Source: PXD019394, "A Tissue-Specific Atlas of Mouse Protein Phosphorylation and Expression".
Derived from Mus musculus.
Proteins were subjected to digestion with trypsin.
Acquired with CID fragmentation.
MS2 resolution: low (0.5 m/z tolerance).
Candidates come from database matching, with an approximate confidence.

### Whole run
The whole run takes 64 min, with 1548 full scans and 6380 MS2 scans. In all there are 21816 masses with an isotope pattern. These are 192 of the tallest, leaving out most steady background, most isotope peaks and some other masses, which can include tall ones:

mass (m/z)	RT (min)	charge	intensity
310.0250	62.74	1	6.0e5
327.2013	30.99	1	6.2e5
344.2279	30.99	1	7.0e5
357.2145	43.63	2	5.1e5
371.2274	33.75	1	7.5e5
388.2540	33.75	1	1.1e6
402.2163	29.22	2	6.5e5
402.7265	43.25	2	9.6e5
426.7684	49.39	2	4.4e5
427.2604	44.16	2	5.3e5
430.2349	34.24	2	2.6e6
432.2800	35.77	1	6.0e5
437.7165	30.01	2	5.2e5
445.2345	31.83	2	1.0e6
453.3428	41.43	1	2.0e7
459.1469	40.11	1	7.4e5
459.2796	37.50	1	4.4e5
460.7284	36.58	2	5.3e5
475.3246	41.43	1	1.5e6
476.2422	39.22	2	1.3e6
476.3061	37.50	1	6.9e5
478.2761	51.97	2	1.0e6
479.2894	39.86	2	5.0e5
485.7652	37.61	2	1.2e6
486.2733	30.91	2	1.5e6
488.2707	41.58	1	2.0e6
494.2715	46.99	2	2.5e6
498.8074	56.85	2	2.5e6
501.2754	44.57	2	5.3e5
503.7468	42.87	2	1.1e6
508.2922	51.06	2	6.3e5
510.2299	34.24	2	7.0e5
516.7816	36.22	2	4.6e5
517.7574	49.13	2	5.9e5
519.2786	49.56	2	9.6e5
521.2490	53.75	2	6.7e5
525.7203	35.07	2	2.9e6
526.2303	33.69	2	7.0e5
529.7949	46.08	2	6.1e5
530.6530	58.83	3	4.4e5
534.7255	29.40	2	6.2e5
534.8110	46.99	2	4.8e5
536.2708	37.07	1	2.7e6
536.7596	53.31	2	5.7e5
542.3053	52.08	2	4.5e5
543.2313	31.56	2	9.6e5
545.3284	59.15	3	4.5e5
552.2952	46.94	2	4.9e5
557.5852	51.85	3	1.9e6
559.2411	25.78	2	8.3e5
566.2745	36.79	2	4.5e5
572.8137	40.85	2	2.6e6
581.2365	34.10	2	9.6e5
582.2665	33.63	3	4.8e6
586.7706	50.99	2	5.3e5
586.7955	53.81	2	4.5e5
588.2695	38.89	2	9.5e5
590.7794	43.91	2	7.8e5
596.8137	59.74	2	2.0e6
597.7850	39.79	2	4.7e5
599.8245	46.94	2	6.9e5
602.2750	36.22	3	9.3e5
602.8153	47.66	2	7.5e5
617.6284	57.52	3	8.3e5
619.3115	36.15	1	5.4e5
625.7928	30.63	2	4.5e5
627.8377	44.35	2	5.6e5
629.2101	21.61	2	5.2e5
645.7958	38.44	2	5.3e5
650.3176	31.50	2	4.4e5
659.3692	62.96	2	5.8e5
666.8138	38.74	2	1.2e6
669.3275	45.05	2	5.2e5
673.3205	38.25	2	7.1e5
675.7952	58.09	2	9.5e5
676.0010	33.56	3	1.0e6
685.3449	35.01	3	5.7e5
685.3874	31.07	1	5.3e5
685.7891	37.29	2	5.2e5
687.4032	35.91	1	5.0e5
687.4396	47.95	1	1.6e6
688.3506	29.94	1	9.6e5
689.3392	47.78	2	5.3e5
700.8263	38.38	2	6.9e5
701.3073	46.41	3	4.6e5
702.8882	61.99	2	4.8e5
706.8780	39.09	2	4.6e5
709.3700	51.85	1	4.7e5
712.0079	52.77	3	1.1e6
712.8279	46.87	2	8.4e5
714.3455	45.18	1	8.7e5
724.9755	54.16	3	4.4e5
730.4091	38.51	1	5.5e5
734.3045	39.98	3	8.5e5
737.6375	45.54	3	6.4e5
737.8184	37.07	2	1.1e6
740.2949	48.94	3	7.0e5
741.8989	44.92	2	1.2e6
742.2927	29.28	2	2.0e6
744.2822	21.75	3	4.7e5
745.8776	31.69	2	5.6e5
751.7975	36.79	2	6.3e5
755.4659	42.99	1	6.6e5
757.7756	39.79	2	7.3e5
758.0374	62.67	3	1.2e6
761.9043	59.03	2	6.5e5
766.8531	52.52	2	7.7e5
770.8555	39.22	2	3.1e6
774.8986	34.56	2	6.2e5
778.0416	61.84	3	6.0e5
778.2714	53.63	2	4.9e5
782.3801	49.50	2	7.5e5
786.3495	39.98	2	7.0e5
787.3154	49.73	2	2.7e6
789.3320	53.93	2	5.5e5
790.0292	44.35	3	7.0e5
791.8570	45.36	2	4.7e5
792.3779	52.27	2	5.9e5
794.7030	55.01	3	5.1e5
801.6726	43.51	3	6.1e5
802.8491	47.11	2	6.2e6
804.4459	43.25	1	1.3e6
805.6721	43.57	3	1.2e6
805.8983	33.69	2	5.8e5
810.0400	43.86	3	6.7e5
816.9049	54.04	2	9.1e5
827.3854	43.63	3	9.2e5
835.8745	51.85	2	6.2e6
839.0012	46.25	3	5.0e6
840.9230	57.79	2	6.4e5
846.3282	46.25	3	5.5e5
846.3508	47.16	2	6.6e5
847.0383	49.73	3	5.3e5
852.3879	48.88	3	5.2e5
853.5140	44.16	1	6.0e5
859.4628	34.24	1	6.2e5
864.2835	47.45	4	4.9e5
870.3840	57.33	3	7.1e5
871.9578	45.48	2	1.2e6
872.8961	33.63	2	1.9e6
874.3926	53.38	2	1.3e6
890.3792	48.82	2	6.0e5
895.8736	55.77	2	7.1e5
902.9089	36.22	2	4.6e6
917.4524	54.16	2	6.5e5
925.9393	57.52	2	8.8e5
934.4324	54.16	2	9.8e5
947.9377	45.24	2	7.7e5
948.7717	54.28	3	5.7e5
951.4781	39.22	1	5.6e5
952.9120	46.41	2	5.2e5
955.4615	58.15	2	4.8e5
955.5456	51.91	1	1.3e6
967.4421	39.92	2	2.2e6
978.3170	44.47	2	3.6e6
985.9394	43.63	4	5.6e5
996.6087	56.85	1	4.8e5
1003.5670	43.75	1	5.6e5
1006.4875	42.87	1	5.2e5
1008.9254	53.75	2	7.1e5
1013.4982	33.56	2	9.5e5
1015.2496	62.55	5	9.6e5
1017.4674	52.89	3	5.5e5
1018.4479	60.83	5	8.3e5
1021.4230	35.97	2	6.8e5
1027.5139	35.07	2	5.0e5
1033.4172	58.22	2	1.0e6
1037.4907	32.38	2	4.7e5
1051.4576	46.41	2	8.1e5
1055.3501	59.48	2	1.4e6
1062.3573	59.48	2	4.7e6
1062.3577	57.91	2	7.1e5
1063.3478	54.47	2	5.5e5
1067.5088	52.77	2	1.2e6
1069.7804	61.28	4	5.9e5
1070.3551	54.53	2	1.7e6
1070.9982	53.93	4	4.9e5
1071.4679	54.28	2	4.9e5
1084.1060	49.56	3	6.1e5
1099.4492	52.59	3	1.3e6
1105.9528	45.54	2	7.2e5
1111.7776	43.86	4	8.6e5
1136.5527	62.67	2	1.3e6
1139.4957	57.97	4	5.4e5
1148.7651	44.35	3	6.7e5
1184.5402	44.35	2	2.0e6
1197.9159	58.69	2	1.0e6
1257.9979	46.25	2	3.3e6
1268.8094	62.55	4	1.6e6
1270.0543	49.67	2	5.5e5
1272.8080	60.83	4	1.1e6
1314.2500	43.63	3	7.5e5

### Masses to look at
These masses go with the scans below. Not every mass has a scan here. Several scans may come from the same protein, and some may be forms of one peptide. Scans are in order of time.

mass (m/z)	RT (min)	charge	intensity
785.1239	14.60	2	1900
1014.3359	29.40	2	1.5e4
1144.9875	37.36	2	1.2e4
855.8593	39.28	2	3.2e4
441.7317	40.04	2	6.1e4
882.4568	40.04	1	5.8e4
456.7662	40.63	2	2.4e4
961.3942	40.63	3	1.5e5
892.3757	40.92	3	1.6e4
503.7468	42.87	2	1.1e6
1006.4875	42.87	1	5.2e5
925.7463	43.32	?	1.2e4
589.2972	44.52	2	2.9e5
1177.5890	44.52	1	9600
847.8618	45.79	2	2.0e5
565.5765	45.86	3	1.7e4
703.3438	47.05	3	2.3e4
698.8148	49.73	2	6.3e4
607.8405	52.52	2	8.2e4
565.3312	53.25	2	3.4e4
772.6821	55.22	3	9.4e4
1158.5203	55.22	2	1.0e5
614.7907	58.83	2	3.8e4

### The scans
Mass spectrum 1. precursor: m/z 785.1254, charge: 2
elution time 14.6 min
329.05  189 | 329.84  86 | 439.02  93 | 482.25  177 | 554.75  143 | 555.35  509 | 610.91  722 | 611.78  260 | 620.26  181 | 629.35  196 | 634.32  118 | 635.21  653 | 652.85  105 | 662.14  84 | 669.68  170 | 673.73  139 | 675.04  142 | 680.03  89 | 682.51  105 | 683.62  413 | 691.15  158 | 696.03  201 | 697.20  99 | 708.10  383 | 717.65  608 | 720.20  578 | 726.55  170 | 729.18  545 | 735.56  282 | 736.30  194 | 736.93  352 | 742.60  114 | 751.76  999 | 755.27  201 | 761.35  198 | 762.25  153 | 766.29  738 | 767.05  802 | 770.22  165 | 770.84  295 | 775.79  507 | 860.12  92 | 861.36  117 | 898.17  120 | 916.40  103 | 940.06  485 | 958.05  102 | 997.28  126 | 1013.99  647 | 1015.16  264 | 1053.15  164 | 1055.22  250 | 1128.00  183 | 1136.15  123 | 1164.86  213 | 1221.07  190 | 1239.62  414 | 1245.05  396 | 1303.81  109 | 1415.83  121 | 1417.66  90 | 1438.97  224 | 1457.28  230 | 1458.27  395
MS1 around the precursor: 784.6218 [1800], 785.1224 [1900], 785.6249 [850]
Peak annotations: none
Best hit: unknown

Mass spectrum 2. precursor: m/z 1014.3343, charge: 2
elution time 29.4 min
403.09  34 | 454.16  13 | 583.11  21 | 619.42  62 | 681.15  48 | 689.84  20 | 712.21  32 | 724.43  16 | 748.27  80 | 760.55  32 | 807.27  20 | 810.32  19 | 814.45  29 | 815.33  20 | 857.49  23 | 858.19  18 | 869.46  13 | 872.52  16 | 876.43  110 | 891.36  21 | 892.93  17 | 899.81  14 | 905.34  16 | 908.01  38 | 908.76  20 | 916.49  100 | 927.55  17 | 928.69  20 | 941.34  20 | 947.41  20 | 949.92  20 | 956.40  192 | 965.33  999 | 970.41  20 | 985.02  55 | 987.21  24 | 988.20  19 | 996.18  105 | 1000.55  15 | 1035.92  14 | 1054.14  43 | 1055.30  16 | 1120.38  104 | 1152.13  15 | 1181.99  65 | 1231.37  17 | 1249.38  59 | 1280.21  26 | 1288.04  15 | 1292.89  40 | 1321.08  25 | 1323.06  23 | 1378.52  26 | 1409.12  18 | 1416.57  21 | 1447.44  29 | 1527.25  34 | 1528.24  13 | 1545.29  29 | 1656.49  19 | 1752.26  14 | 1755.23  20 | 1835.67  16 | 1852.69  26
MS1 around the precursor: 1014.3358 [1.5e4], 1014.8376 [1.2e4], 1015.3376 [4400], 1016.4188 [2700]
Peak annotations: 403.09 y3; 748.27 y6; 876.43 y7; 1120.38 y9; 1249.38 y10; 1378.52 y11; 689.84 y11^2; 908.01 b7; 1152.13 b9; 1280.21 b10; 987.21 y8-H2O; 1447.44 y12-H3PO4; 681.15 b6-H3PO4; 1054.14 b9-H3PO4; 1527.25 b13-H3PO4; 965.33 prec-H3PO4^2; 1055.30 b9-H3PO4 isotope; 1528.24 b13-H3PO4 isotope
Best hit: ADS[Phospho]ES[Phospho]EEDEQESEEVR
Certainty: very high, 99%

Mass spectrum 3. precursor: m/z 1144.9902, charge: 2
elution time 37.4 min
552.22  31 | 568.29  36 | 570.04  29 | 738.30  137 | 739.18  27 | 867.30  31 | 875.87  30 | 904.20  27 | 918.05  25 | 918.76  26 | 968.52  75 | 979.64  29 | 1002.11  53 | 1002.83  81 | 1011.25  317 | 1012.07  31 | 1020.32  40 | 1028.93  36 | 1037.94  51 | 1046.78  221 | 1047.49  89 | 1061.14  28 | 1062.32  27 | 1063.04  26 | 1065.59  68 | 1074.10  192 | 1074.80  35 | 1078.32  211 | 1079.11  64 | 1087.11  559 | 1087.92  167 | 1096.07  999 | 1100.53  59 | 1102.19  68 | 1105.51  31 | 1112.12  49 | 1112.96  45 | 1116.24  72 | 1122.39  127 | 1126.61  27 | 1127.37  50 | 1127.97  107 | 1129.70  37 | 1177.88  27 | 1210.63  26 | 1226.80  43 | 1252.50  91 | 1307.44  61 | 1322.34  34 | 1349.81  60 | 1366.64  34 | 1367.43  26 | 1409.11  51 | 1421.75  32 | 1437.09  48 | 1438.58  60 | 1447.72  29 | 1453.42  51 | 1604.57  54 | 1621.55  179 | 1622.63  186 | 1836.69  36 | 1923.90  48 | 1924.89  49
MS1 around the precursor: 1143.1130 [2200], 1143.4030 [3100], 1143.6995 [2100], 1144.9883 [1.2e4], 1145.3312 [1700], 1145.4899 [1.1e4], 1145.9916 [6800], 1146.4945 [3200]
Peak annotations: 568.29 y4; 738.30 y6; 867.30 y7; 968.52 y8; 1252.50 y11; 1366.64 y12; 1621.55 y15; 1923.90 y18; 1011.25 y19^2; 1078.32 y9-H2O; 1604.57 y15-NH3; 570.04 b6-H3PO4; 1020.32 b10-NH3; 1453.42 b15-H3PO4; 1096.07 prec-H3PO4^2; 739.18 y6 isotope; 1622.63 y15 isotope; 1924.89 y18 isotope
Best hit: S[Phospho]TPSSQPSANGVQTEGLDYDR
Certainty: moderate, 65%
Other contenders: ST[Phospho]PSSQPSANGVQTEGLDYDR - very low, 30%
Localization is not certain.

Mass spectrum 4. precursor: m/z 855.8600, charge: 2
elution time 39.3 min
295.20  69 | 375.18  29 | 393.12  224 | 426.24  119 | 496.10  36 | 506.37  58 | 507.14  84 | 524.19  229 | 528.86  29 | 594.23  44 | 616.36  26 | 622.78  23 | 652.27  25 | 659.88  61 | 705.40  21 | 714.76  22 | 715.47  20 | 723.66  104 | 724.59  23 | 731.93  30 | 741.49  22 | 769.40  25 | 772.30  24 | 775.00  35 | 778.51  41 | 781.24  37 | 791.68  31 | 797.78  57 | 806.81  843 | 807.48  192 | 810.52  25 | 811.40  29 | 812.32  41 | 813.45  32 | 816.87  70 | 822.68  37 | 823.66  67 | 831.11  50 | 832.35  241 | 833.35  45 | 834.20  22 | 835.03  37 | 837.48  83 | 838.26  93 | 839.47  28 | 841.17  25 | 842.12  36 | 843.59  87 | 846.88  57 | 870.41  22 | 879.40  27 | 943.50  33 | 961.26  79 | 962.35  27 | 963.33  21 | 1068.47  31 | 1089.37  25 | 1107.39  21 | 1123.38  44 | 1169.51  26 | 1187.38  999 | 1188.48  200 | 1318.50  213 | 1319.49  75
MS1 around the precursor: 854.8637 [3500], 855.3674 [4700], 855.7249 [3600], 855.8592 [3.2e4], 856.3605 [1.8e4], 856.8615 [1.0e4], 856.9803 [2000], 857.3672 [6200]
Peak annotations: 832.35 y7; 961.26 y8; 1187.38 y10; 1318.50 y11; 723.66 y12^2; 772.30 y13^2; 393.12 b3; 524.19 b4; 879.40 b7; 1089.37 b9; 943.50 y8-H2O; 1169.51 y10-H2O; 295.20 b3-H3PO4; 426.24 b4-H3PO4; 652.27 b6-H3PO4; 781.24 b7-H3PO4; 496.10 a4; 507.14 y4 or b4-NH3; 806.81 prec-H3PO4^2; 833.35 y7 isotope; 962.35 y8 isotope; 1188.48 y10 isotope; 1319.49 y11 isotope
Best hit: S[Phospho]PQMPEEPLDM[Oxidation]NVK
Certainty: very high, 99%

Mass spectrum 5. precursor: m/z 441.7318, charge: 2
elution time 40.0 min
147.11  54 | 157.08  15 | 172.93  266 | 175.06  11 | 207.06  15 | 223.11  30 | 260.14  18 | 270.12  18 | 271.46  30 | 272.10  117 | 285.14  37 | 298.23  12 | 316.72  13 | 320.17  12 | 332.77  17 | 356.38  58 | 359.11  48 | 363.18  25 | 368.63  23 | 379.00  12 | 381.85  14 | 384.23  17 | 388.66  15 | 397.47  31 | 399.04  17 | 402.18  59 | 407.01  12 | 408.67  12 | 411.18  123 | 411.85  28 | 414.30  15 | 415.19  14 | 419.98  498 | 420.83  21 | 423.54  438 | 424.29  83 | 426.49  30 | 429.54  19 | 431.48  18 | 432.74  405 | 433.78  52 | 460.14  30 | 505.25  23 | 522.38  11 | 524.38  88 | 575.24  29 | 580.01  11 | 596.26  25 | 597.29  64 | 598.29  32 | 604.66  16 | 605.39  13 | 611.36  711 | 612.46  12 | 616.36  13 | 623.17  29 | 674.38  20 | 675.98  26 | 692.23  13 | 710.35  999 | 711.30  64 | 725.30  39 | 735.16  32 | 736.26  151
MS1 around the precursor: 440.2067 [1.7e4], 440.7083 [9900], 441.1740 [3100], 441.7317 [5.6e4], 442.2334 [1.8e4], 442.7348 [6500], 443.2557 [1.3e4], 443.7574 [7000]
Peak annotations: 147.11 y1; 524.38 y4; 611.36 y5; 710.35 y6; 172.93 b1; 272.10 b2; 359.11 b3; 460.14 b4; 623.17 b5; 736.26 b6; 432.74 prec-H2O^2; 612.46 y5 isotope; 711.30 y6 isotope
Best hit: [Carbamyl]-EVSTYIK
Certainty: high, 90%

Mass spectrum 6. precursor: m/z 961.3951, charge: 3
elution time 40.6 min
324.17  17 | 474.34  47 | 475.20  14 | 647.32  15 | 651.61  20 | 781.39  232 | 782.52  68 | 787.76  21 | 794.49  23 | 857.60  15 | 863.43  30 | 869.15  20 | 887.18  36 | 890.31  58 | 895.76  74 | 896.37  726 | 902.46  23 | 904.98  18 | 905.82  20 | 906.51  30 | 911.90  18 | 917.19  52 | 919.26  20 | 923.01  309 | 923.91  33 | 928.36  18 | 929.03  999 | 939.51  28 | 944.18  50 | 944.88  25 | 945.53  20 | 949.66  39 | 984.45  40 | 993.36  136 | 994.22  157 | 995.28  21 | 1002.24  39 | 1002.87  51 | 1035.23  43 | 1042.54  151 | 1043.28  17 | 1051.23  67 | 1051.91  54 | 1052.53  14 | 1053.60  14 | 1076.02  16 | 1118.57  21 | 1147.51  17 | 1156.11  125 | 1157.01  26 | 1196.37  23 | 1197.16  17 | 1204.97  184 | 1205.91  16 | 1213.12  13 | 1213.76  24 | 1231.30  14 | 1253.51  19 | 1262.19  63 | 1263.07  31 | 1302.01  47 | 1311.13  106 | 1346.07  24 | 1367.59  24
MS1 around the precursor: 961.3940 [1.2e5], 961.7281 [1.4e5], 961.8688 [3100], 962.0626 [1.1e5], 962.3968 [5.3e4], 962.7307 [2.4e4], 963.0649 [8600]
Peak annotations: 474.34 y4; 781.39 y7; 939.51 y9; 1367.59 y14; 896.37 y19^2; 1035.23 y21^2; 1118.57 y22^2; 1311.13 b24^2; 994.22 b7-H3PO4; 794.49 b14-H3PO4^2; 1042.54 b19-H2O^2; 1051.23 b20-H3PO4^2; 1156.11 b22-H3PO4^2; 1262.19 b24-H3PO4^2; 1204.97 b22^2 or b23-H3PO4^2; 929.03 prec-H3PO4^3; 475.20 y4 isotope; 782.52 y7 isotope; 995.28 b7-H3PO4 isotope
Best hit: S[Phospho]RS[Phospho]RS[Phospho]PT[Phospho]PPSAAGLGSNSAPPIPDSR
Certainty: very low, 25%
Other contenders: S[Phospho]RS[Phospho]RS[Phospho]PTPPSAAGLGS[Phospho]NSAPPIPDSR - very low, 10%; S[Phospho]RSRS[Phospho]PT[Phospho]PPSAAGLGS[Phospho]NSAPPIPDSR - very low, 10%; SRS[Phospho]RS[Phospho]PT[Phospho]PPSAAGLGS[Phospho]NSAPPIPDSR - very low, 10%; something else - low, 45%
Localization is not certain.

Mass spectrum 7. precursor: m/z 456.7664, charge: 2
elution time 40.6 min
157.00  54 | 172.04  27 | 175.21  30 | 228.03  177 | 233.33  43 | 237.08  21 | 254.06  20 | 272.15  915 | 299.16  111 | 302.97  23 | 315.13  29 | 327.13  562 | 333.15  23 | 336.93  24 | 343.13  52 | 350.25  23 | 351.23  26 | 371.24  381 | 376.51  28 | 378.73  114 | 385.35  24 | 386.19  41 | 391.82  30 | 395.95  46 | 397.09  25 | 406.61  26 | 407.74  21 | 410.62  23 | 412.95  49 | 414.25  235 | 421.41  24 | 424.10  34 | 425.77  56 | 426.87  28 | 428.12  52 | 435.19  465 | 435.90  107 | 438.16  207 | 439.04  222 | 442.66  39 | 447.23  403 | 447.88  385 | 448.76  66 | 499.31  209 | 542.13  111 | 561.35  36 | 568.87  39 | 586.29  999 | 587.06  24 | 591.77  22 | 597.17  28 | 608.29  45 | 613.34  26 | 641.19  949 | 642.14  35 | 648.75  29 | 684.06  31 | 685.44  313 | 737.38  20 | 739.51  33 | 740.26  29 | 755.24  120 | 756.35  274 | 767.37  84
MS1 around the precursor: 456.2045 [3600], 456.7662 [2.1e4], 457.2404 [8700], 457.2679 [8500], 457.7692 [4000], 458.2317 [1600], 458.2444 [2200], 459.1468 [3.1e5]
Peak annotations: 175.21 y1; 272.15 y2; 371.24 y3; 499.31 y4; 586.29 y5; 685.44 y6; 756.35 y7; 378.73 y7^2; 228.03 b2; 327.13 b3; 414.25 b4; 542.13 b5; 641.19 b6; 299.16 a3; 447.88 prec-H2O^2; 642.14 b6 isotope
Best hit: [Carbamyl]-LAVSQVPR
Certainty: high, 90%

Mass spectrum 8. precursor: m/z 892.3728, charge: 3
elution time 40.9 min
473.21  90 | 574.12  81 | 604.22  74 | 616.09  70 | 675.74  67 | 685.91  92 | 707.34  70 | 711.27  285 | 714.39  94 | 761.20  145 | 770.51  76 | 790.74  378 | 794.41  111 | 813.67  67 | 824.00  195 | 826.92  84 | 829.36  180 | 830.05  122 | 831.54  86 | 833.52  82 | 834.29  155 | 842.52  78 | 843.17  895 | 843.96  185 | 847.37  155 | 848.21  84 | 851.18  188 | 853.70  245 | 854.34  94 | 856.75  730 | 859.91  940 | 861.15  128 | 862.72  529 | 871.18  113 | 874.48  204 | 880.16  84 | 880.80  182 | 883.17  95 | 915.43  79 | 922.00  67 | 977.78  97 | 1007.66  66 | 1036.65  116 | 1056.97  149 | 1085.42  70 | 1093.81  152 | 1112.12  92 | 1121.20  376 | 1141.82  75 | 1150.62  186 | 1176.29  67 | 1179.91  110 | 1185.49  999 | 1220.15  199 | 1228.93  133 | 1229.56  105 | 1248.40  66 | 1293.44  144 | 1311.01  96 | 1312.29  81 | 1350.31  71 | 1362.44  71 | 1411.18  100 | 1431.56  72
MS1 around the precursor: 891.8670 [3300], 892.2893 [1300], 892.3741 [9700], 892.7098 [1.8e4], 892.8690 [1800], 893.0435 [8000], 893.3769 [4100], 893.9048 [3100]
Peak annotations: 833.52 y8; 685.91 y13^2; 714.39 y14^2; 880.16 y17^2; 915.43 y18^2; 1093.81 y21^2; 1150.62 y22^2; 1362.44 b13; 922.00 b17^2; 1056.97 b19^2; 1121.20 b21^2; 1185.49 b22^2; 1228.93 b23^2; 1293.44 b24^2; 829.36 b7-NH3; 1431.56 b14-H3PO4; 1112.12 b21-H2O^2; 1220.15 b23-H2O^2; 1036.65 b20-H3PO4^2 or y20^2; 859.91 prec-H3PO4^3
Best hit: YVLLNDQADDTGGS[Phospho]PSENRGAESEA
Certainty: high, 90%
Other contenders: YVLLNDQADDTGGSPS[Phospho]ENRGAESEA - very low, 5%
Localization is not certain.

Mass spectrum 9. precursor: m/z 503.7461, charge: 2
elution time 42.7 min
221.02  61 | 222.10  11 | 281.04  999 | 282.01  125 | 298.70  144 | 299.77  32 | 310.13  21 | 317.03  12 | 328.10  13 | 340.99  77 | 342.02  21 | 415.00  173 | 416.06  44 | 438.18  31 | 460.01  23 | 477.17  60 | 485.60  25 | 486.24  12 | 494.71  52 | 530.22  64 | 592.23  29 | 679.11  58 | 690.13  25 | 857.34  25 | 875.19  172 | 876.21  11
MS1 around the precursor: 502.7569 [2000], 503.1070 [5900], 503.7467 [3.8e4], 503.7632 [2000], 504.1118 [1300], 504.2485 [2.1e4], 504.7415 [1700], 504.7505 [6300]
Peak annotations: 317.03 y3; 477.17 y4; 592.23 y5; 679.11 y6; 328.10 b3; 415.00 b4; 530.22 b5; 690.13 b6; 875.19 b8; 460.01 y4-NH3; 310.13 b3-H2O; 857.34 b8-H2O; 494.71 prec-H2O^2; 416.06 b4 isotope
Best hit: ITISDC[Carbamidomethyl]GQL
Certainty: very high, 99%

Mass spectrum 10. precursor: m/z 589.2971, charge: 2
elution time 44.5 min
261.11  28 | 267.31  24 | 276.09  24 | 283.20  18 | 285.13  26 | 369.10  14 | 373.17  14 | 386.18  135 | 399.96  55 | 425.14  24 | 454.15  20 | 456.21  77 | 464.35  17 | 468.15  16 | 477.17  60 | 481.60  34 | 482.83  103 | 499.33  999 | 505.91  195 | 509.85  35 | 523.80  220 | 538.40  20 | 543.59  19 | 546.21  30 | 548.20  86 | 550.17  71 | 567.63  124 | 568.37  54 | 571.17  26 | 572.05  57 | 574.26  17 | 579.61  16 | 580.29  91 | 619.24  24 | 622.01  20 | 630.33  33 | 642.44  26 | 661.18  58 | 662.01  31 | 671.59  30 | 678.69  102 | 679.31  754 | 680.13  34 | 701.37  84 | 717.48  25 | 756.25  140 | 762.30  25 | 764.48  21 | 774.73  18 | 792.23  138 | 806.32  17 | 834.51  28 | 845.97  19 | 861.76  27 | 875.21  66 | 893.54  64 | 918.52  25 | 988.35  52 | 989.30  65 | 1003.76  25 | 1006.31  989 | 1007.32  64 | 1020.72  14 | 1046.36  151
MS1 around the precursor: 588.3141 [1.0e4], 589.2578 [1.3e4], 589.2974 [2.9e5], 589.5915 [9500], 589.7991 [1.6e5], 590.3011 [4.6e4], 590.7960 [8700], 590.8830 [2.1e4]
Relative to scan 9, the neutral mass is about 171.10 Da heavier. Shared peaks include scan 9's y4 and y6. Moved by the same mass: that scan's b3 to 499.33 (b4 here), b5 to 701.37 (b6 here), b8 to 1046.36 (b9 here).
Peak annotations: 477.17 y4; 679.31 y6; 792.23 y7; 893.54 y8; 1006.31 y9; 285.13 b2; 386.18 b3; 499.33 b4; 701.37 b6; 918.52 b8; 1046.36 b9; 523.80 b9^2; 661.18 y6-H2O; 988.35 y9-H2O; 267.31 b2-H2O; 568.37 b5-H2O; 580.29 prec-H2O^2; 662.01 y6-H2O isotope; 680.13 y6 isotope; 1007.32 y9 isotope
Best hit: [Carbamyl]-KITISDC[Carbamidomethyl]GQL
Certainty: high, 90%

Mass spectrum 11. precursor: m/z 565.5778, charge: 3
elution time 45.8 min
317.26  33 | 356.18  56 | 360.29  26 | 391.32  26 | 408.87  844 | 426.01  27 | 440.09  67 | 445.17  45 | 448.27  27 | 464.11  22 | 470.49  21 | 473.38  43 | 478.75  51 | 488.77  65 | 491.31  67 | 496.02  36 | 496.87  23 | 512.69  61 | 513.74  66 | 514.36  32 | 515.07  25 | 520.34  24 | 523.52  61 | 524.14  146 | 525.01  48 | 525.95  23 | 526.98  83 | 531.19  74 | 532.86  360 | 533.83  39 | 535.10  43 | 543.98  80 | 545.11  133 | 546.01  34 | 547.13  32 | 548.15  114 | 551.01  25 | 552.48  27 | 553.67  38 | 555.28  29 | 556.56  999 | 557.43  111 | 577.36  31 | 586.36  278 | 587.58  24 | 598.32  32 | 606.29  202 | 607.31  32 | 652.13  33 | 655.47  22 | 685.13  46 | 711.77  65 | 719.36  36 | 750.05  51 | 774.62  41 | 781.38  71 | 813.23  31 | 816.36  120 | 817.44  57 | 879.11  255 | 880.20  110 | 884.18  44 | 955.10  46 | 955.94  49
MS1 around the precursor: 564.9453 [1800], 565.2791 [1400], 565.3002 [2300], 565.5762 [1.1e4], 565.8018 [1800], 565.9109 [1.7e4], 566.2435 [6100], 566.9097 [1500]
Relative to scan 4, this peptide measures about 15.99 Da lighter. The peaks in common include that scan's b4 and b7. Moved by the same mass: scan 4's y7 to 816.36.
Peak annotations: 491.31 y4; 606.29 y5; 719.36 y6; 816.36 y7; 408.87 y7^2; 586.36 y10^2; 524.14 b4; 879.11 b7; 545.11 b9^2; 781.38 b7-H3PO4; 532.86 prec-H3PO4^3; 525.01 b4 isotope; 607.31 y5 isotope; 817.44 y7 isotope; 880.20 b7 isotope
Best hit: S[Phospho]PQMPEEPLDMNVK
Certainty: very high, 99%

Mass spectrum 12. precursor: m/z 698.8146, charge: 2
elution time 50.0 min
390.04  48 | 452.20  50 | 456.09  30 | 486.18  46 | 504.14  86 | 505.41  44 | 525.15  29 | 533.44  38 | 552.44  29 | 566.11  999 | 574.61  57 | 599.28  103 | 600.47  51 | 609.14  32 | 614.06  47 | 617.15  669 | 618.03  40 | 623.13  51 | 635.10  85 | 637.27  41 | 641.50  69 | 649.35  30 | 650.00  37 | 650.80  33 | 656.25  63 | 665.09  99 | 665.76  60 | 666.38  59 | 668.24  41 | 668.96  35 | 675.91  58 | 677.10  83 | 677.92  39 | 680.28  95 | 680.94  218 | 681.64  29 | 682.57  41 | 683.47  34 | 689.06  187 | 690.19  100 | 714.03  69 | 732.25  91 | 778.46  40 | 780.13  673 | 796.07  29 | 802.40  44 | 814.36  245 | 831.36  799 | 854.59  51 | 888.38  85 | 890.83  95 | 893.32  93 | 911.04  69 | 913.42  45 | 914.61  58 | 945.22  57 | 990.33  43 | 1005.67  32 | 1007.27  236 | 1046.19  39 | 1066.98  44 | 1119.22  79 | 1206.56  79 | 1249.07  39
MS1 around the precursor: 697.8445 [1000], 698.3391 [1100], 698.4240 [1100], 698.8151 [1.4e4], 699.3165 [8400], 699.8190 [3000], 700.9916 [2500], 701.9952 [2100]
Peak annotations: 452.20 y5; 566.11 y7; 665.09 y8; 780.13 y9; 893.32 y10; 1007.27 y11; 390.04 b3; 504.14 b4; 617.15 b5; 732.25 b6; 831.36 b7; 888.38 b8; 1206.56 b12; 990.33 y11-NH3; 486.18 b4-H2O; 599.28 b5-H2O; 814.36 b7-NH3; 600.47 b5-H2O isotope; 618.03 b5 isotope
Best hit: EFLNIDVGGSSSGD
Certainty: very high, 99%

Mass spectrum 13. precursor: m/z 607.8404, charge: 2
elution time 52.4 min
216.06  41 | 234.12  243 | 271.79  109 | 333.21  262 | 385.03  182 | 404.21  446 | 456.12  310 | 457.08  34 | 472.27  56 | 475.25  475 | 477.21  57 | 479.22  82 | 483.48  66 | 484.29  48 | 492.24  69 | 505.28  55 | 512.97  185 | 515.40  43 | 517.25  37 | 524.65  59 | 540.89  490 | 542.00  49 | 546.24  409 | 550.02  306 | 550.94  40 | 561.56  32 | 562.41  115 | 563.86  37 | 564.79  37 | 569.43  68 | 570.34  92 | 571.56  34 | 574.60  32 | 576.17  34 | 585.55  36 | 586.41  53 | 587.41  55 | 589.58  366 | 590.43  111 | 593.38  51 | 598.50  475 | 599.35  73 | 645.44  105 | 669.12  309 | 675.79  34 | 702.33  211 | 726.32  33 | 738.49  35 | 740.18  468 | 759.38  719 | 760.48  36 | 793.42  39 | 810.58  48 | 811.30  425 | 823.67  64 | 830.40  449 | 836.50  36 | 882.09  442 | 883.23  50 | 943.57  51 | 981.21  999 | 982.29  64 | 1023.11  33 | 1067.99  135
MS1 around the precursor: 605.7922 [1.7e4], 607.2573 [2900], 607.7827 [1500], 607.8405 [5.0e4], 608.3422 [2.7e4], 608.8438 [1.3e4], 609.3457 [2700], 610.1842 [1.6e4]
Peak annotations: 234.12 y2; 333.21 y3; 404.21 y4; 475.25 y5; 546.24 y6; 645.44 y7; 702.33 y8; 759.38 y9; 830.40 y10; 943.57 y11; 472.27 y11^2; 271.79 b2; 385.03 b3; 456.12 b4; 512.97 b5; 570.34 b6; 669.12 b7; 740.18 b8; 811.30 b9; 981.21 b11; 216.06 y2-H2O; 793.42 b9-H2O; 598.50 prec-H2O^2; 760.48 y9 isotope; 982.29 b11 isotope
Best hit: [Carbamyl]-DLLAGGVAAAVSK
Certainty: high, 85%
Other contenders: something else - very low, 15%

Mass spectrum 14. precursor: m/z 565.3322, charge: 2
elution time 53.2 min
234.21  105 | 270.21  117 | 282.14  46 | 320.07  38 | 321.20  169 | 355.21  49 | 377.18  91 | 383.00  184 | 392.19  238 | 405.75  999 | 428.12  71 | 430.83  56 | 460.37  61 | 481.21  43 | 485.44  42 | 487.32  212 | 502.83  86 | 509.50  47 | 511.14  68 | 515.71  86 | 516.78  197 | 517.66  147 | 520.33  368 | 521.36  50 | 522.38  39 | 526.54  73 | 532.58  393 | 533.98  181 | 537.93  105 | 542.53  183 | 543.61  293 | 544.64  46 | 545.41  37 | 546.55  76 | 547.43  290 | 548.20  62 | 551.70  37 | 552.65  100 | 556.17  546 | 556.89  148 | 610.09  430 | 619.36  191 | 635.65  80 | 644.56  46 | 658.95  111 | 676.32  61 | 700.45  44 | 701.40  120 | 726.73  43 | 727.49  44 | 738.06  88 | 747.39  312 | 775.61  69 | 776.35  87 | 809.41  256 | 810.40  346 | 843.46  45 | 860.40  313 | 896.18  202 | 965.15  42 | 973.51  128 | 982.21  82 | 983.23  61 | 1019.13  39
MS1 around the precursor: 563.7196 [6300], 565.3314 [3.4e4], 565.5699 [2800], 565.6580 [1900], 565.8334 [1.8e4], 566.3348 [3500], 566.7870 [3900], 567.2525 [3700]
Peak annotations: 234.21 y2; 321.20 y3; 392.19 y4; 520.33 y5; 619.36 y6; 747.39 y7; 860.40 y8; 430.83 y8^2; 973.51 y9; 487.32 y9^2; 270.21 b2; 383.00 b3; 511.14 b4; 809.41 b7; 843.46 y8-NH3; 355.21 a3; 556.17 prec-H2O^2; 521.36 y5 isotope
Best hit: [Carbamyl]-LLLQVQASSK
Certainty: high, 90%

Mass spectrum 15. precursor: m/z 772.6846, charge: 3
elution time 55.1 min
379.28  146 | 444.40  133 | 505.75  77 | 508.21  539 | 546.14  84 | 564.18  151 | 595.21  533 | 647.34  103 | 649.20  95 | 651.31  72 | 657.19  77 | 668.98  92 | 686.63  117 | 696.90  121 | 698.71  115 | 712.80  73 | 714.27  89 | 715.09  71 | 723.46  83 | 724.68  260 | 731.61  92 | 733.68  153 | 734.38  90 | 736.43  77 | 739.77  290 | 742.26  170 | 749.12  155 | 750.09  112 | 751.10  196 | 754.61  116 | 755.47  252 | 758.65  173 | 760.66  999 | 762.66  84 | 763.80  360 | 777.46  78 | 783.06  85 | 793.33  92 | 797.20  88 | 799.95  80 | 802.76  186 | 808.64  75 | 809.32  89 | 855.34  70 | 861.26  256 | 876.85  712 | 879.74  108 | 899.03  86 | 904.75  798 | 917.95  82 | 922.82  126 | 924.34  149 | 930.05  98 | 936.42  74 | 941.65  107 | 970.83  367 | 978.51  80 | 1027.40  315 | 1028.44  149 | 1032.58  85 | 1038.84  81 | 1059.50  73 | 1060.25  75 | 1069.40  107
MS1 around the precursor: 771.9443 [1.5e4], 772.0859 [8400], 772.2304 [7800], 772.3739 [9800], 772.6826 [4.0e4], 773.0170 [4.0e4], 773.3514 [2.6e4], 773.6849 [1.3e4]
Peak annotations: 508.21 y4; 595.21 y5; 809.32 y7; 924.34 y8; 876.85 y15^2; 970.83 y17^2; 564.18 b5; 936.42 b8; 647.34 b11^2; 696.90 b12^2; 904.75 b16^2; 546.14 b5-H2O; 754.61 b13^2 or y13^2
Best hit: IDFSTPFQVEEVDDVSPS[Phospho]PK
Certainty: high, 90%

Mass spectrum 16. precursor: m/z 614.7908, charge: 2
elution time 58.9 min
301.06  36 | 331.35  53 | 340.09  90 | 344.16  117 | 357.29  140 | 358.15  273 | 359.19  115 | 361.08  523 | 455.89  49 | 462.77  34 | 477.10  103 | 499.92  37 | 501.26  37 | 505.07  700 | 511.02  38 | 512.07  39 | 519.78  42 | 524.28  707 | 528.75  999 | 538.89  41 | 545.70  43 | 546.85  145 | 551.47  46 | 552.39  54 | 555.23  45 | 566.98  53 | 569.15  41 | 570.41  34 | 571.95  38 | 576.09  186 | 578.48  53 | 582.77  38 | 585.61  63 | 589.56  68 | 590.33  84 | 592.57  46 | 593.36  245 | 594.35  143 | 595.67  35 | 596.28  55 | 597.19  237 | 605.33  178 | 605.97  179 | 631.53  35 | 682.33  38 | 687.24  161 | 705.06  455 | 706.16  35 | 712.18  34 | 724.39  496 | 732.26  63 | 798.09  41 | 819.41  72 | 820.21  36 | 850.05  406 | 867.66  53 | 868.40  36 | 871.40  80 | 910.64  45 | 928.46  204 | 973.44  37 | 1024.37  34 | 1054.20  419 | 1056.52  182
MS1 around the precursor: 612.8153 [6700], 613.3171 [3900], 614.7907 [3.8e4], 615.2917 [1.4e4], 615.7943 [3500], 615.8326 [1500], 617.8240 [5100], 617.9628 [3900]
Peak annotations: 361.08 y2; 524.28 y3; 724.39 y5; 871.40 y6; 928.46 y7; 1056.52 y8; 528.75 y8^2; 301.06 b2; 358.15 b3; 505.07 b4; 868.40 b7; 344.16 y2-NH3; 593.36 y4-H2O; 340.09 b3-H2O; 687.24 b6-H2O; 590.33 a5; 605.97 prec-H2O^2
Best hit: [Carbamyl]-EQGFLSYWR
Certainty: high, 90%

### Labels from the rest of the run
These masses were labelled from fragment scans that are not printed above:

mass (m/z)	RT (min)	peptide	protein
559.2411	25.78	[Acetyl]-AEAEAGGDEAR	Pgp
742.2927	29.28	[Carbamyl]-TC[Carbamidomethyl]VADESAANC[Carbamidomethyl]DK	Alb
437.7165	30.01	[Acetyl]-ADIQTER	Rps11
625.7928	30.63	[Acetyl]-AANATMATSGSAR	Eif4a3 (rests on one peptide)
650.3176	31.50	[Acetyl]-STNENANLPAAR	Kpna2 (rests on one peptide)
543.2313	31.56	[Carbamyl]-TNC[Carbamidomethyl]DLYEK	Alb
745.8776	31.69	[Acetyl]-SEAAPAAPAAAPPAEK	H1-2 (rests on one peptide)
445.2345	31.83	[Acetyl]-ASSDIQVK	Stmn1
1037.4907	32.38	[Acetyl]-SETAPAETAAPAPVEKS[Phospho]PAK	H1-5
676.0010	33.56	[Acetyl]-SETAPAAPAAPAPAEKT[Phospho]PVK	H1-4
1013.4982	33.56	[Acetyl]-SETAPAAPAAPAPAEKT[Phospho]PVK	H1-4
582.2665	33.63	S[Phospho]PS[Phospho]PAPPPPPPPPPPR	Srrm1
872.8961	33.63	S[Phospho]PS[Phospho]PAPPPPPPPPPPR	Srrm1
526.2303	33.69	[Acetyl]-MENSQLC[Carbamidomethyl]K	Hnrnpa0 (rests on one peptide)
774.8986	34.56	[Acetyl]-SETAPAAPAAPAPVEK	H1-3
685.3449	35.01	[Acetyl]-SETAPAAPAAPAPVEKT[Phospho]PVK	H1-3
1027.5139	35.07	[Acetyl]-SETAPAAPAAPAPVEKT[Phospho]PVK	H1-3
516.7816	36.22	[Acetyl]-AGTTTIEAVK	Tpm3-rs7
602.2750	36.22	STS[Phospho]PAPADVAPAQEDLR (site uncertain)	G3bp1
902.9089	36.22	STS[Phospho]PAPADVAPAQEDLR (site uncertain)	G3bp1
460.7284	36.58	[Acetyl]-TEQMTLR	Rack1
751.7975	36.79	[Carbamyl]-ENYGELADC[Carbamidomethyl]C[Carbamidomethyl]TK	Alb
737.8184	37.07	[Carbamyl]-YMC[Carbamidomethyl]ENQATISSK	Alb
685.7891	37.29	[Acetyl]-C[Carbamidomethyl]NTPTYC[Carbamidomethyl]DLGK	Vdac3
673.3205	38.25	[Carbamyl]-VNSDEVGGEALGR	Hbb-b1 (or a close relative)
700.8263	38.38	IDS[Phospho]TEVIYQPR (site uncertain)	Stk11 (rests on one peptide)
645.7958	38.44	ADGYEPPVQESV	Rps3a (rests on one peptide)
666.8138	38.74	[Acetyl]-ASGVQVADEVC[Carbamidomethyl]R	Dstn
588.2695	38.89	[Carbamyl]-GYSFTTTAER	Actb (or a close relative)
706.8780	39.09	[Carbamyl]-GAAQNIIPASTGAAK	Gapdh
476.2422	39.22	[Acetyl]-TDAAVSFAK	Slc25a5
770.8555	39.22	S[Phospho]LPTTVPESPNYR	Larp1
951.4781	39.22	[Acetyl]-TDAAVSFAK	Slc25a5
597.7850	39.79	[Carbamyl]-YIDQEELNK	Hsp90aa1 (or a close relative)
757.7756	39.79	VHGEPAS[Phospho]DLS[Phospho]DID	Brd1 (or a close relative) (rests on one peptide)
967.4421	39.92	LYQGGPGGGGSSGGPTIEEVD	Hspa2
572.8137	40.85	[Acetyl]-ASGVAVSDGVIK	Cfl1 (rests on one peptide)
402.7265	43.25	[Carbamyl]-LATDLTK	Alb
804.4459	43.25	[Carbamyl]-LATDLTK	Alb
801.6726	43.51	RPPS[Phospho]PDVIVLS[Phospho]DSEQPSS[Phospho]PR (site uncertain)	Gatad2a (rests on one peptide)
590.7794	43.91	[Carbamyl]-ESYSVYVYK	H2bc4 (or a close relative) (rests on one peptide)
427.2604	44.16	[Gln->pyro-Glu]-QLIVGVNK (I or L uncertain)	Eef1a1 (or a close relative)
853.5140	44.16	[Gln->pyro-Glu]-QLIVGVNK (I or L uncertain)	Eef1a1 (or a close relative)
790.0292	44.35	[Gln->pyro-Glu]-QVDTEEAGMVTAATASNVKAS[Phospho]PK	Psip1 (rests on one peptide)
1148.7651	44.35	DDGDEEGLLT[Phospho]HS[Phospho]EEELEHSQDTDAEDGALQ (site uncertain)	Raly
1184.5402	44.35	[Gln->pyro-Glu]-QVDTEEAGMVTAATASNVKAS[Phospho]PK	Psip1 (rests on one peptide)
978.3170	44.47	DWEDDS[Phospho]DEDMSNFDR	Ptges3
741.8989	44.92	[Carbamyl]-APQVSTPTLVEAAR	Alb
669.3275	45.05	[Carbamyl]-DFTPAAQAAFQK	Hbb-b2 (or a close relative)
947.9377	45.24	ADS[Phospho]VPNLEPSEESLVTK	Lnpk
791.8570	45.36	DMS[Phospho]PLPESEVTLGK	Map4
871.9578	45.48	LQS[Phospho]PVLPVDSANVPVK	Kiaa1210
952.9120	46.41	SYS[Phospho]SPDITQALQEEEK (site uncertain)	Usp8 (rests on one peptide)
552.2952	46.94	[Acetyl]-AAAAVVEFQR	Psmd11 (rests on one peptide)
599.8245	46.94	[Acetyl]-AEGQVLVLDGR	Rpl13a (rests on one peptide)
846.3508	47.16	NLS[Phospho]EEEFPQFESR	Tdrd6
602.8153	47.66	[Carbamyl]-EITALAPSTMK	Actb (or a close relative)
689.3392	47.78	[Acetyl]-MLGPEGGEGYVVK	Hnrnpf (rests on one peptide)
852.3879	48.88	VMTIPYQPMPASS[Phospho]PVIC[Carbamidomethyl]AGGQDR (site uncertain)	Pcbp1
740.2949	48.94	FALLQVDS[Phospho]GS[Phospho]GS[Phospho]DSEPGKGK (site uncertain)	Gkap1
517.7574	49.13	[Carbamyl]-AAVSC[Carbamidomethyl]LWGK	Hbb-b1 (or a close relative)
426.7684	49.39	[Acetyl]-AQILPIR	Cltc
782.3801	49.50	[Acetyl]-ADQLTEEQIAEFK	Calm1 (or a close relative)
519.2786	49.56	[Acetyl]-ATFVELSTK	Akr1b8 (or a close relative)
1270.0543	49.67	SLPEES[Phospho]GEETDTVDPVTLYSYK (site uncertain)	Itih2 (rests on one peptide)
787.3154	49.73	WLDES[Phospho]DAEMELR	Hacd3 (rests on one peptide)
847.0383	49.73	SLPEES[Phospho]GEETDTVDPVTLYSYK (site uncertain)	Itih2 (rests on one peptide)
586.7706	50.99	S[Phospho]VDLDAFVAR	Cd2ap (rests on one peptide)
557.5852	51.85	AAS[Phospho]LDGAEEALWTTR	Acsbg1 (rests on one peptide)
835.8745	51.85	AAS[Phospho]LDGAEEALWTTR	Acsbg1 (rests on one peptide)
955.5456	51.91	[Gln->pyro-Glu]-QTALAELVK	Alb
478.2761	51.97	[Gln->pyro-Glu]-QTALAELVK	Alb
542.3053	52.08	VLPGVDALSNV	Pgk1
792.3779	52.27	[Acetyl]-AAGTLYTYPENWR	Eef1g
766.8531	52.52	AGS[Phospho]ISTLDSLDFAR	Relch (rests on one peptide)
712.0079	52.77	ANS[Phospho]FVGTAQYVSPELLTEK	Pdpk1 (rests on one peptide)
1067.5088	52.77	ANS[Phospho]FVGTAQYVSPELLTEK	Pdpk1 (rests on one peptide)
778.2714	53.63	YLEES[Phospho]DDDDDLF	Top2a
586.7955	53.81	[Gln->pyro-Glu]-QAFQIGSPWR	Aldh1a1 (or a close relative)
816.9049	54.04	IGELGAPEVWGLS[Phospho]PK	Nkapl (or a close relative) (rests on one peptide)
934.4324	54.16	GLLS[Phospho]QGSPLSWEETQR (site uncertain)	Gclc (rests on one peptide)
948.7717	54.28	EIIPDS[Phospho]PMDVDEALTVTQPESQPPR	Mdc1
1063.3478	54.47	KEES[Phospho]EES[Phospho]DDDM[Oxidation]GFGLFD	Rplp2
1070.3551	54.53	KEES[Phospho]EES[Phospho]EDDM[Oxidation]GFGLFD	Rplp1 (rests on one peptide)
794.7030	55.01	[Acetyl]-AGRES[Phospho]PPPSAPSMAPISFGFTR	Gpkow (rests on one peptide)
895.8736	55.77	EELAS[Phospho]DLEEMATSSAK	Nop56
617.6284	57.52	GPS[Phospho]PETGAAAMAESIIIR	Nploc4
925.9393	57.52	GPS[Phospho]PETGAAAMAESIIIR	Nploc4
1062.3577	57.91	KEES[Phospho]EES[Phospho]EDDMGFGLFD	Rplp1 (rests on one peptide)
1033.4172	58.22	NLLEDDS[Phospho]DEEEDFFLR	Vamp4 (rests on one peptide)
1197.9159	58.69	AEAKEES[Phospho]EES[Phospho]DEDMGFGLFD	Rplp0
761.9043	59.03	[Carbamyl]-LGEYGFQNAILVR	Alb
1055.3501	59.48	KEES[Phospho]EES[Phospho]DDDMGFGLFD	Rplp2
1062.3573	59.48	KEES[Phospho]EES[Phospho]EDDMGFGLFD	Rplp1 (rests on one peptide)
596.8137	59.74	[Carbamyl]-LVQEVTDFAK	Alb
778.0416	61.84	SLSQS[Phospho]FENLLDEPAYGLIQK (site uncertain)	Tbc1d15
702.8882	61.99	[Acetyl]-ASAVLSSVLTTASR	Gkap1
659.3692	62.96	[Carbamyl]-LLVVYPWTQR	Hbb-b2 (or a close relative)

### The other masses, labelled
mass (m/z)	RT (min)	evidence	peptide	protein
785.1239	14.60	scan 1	unassigned	-
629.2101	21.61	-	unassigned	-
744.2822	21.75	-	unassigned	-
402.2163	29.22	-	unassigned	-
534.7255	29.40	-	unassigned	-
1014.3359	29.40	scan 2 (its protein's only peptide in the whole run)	ADS[Phospho]ES[Phospho]EEDEQESEEVR	Splicing factor C9orf78 homolog (Q3TQI7) (rests on one peptide)
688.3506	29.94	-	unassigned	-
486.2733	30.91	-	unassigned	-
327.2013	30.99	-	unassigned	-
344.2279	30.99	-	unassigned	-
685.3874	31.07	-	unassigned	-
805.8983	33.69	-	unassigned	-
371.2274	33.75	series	likely a PEG-type polymer or detergent, one of a series with steps of C2H4O	-
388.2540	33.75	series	likely a PEG-type polymer or detergent, one of a series with steps of C2H4O	-
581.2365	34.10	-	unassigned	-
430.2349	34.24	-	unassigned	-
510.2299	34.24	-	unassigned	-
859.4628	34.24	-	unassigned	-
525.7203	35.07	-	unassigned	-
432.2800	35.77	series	likely a PEG-type polymer or detergent, one of a series with steps of C2H4O	-
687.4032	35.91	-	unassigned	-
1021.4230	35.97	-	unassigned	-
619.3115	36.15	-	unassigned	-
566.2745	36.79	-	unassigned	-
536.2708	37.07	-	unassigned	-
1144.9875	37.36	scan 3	S[Phospho]TPSSQPSANGVQTEGLDYDR (site uncertain)	Enah
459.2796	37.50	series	likely a PEG-type polymer or detergent, one of a series with steps of C2H4O	-
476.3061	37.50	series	likely a PEG-type polymer or detergent, one of a series with steps of C2H4O	-
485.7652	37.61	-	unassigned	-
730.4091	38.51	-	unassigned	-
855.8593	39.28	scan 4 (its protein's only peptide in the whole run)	S[Phospho]PQMPEEPLDM[Oxidation]NVK	Jade3 (rests on one peptide)
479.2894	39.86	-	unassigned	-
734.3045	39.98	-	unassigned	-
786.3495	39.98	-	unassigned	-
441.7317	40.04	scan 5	[Carbamyl]-EVSTYIK	Eef1a1
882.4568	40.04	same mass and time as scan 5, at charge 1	[Carbamyl]-EVSTYIK	Eef1a1
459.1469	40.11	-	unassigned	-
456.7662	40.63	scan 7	[Carbamyl]-LAVSQVPR	Tkt
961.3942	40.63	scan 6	S[Phospho]RS[Phospho]RS[Phospho]PT[Phospho]PPSAAGLGSNSAPPIPDSR (only a guess)	Cherp, if the peptide is right
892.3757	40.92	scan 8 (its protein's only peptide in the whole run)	YVLLNDQADDTGGS[Phospho]PSENRGAESEA (site uncertain)	Appl2 (rests on one peptide)
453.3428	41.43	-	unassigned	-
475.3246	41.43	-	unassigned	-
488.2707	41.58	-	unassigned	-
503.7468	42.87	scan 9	ITISDC[Carbamidomethyl]GQL	Ppia
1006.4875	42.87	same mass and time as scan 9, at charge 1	ITISDC[Carbamidomethyl]GQL	Ppia
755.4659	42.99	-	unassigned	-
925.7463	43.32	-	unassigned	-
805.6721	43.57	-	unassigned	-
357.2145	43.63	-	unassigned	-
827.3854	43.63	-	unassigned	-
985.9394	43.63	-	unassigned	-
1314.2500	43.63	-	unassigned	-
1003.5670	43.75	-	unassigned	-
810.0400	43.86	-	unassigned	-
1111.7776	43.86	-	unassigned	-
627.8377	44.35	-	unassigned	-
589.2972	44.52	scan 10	[Carbamyl]-KITISDC[Carbamidomethyl]GQL	Ppia
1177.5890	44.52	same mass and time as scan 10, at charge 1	[Carbamyl]-KITISDC[Carbamidomethyl]GQL	Ppia
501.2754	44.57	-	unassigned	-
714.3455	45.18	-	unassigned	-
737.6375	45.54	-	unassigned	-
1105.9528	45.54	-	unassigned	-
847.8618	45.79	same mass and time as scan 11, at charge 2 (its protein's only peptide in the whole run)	S[Phospho]PQMPEEPLDMNVK	Jade3 (rests on one peptide)
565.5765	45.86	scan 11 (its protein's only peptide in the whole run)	S[Phospho]PQMPEEPLDMNVK	Jade3 (rests on one peptide)
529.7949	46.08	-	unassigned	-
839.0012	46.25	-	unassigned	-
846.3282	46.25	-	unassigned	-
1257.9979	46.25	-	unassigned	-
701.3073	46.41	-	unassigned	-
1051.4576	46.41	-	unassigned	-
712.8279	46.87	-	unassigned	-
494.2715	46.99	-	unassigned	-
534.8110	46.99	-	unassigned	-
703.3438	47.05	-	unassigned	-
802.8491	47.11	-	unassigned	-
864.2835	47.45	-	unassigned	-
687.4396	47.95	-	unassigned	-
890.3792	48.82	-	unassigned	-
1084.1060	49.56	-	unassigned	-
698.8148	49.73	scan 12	EFLNIDVGGSSSGD	Slc25a31
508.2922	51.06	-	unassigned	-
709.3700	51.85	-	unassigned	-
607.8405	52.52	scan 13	[Carbamyl]-DLLAGGVAAAVSK	Slc25a31
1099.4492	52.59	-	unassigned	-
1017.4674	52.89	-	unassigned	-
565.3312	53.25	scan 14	[Carbamyl]-LLLQVQASSK	Slc25a31
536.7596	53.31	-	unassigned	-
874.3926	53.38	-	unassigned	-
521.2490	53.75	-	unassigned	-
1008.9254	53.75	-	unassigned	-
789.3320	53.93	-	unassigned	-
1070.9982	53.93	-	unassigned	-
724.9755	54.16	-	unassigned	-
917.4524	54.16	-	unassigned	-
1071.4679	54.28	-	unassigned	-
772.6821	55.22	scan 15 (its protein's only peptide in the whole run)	IDFSTPFQVEEVDDVSPS[Phospho]PK	Synm (rests on one peptide)
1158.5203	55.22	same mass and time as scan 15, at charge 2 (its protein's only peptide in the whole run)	IDFSTPFQVEEVDDVSPS[Phospho]PK	Synm (rests on one peptide)
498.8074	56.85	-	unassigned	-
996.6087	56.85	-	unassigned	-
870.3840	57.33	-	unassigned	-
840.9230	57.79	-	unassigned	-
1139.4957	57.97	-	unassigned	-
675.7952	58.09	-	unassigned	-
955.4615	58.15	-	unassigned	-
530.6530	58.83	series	likely a PEG-type polymer or detergent, one of a series with steps of C2H4O	-
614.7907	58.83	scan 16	[Carbamyl]-EQGFLSYWR	Slc25a31
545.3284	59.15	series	likely a PEG-type polymer or detergent, one of a series with steps of C2H4O	-
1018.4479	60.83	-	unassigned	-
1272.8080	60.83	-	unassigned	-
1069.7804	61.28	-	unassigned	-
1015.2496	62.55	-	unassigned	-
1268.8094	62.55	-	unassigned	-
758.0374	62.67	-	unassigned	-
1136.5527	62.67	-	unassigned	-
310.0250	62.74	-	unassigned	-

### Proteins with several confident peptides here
- Scans 9 and 10: 2 peptides of Peptidyl-prolyl cis-trans isomerase A (Ppia, P17742). These scans cover residues 155-164 of its 164 residues.
- Scans 12, 13, 14 and 16: 4 peptides of ADP/ATP translocase 4 (Slc25a31, Q3V132). These scans cover residues 24-36, 47-56, 77-85 and 307-320 of its 320 residues.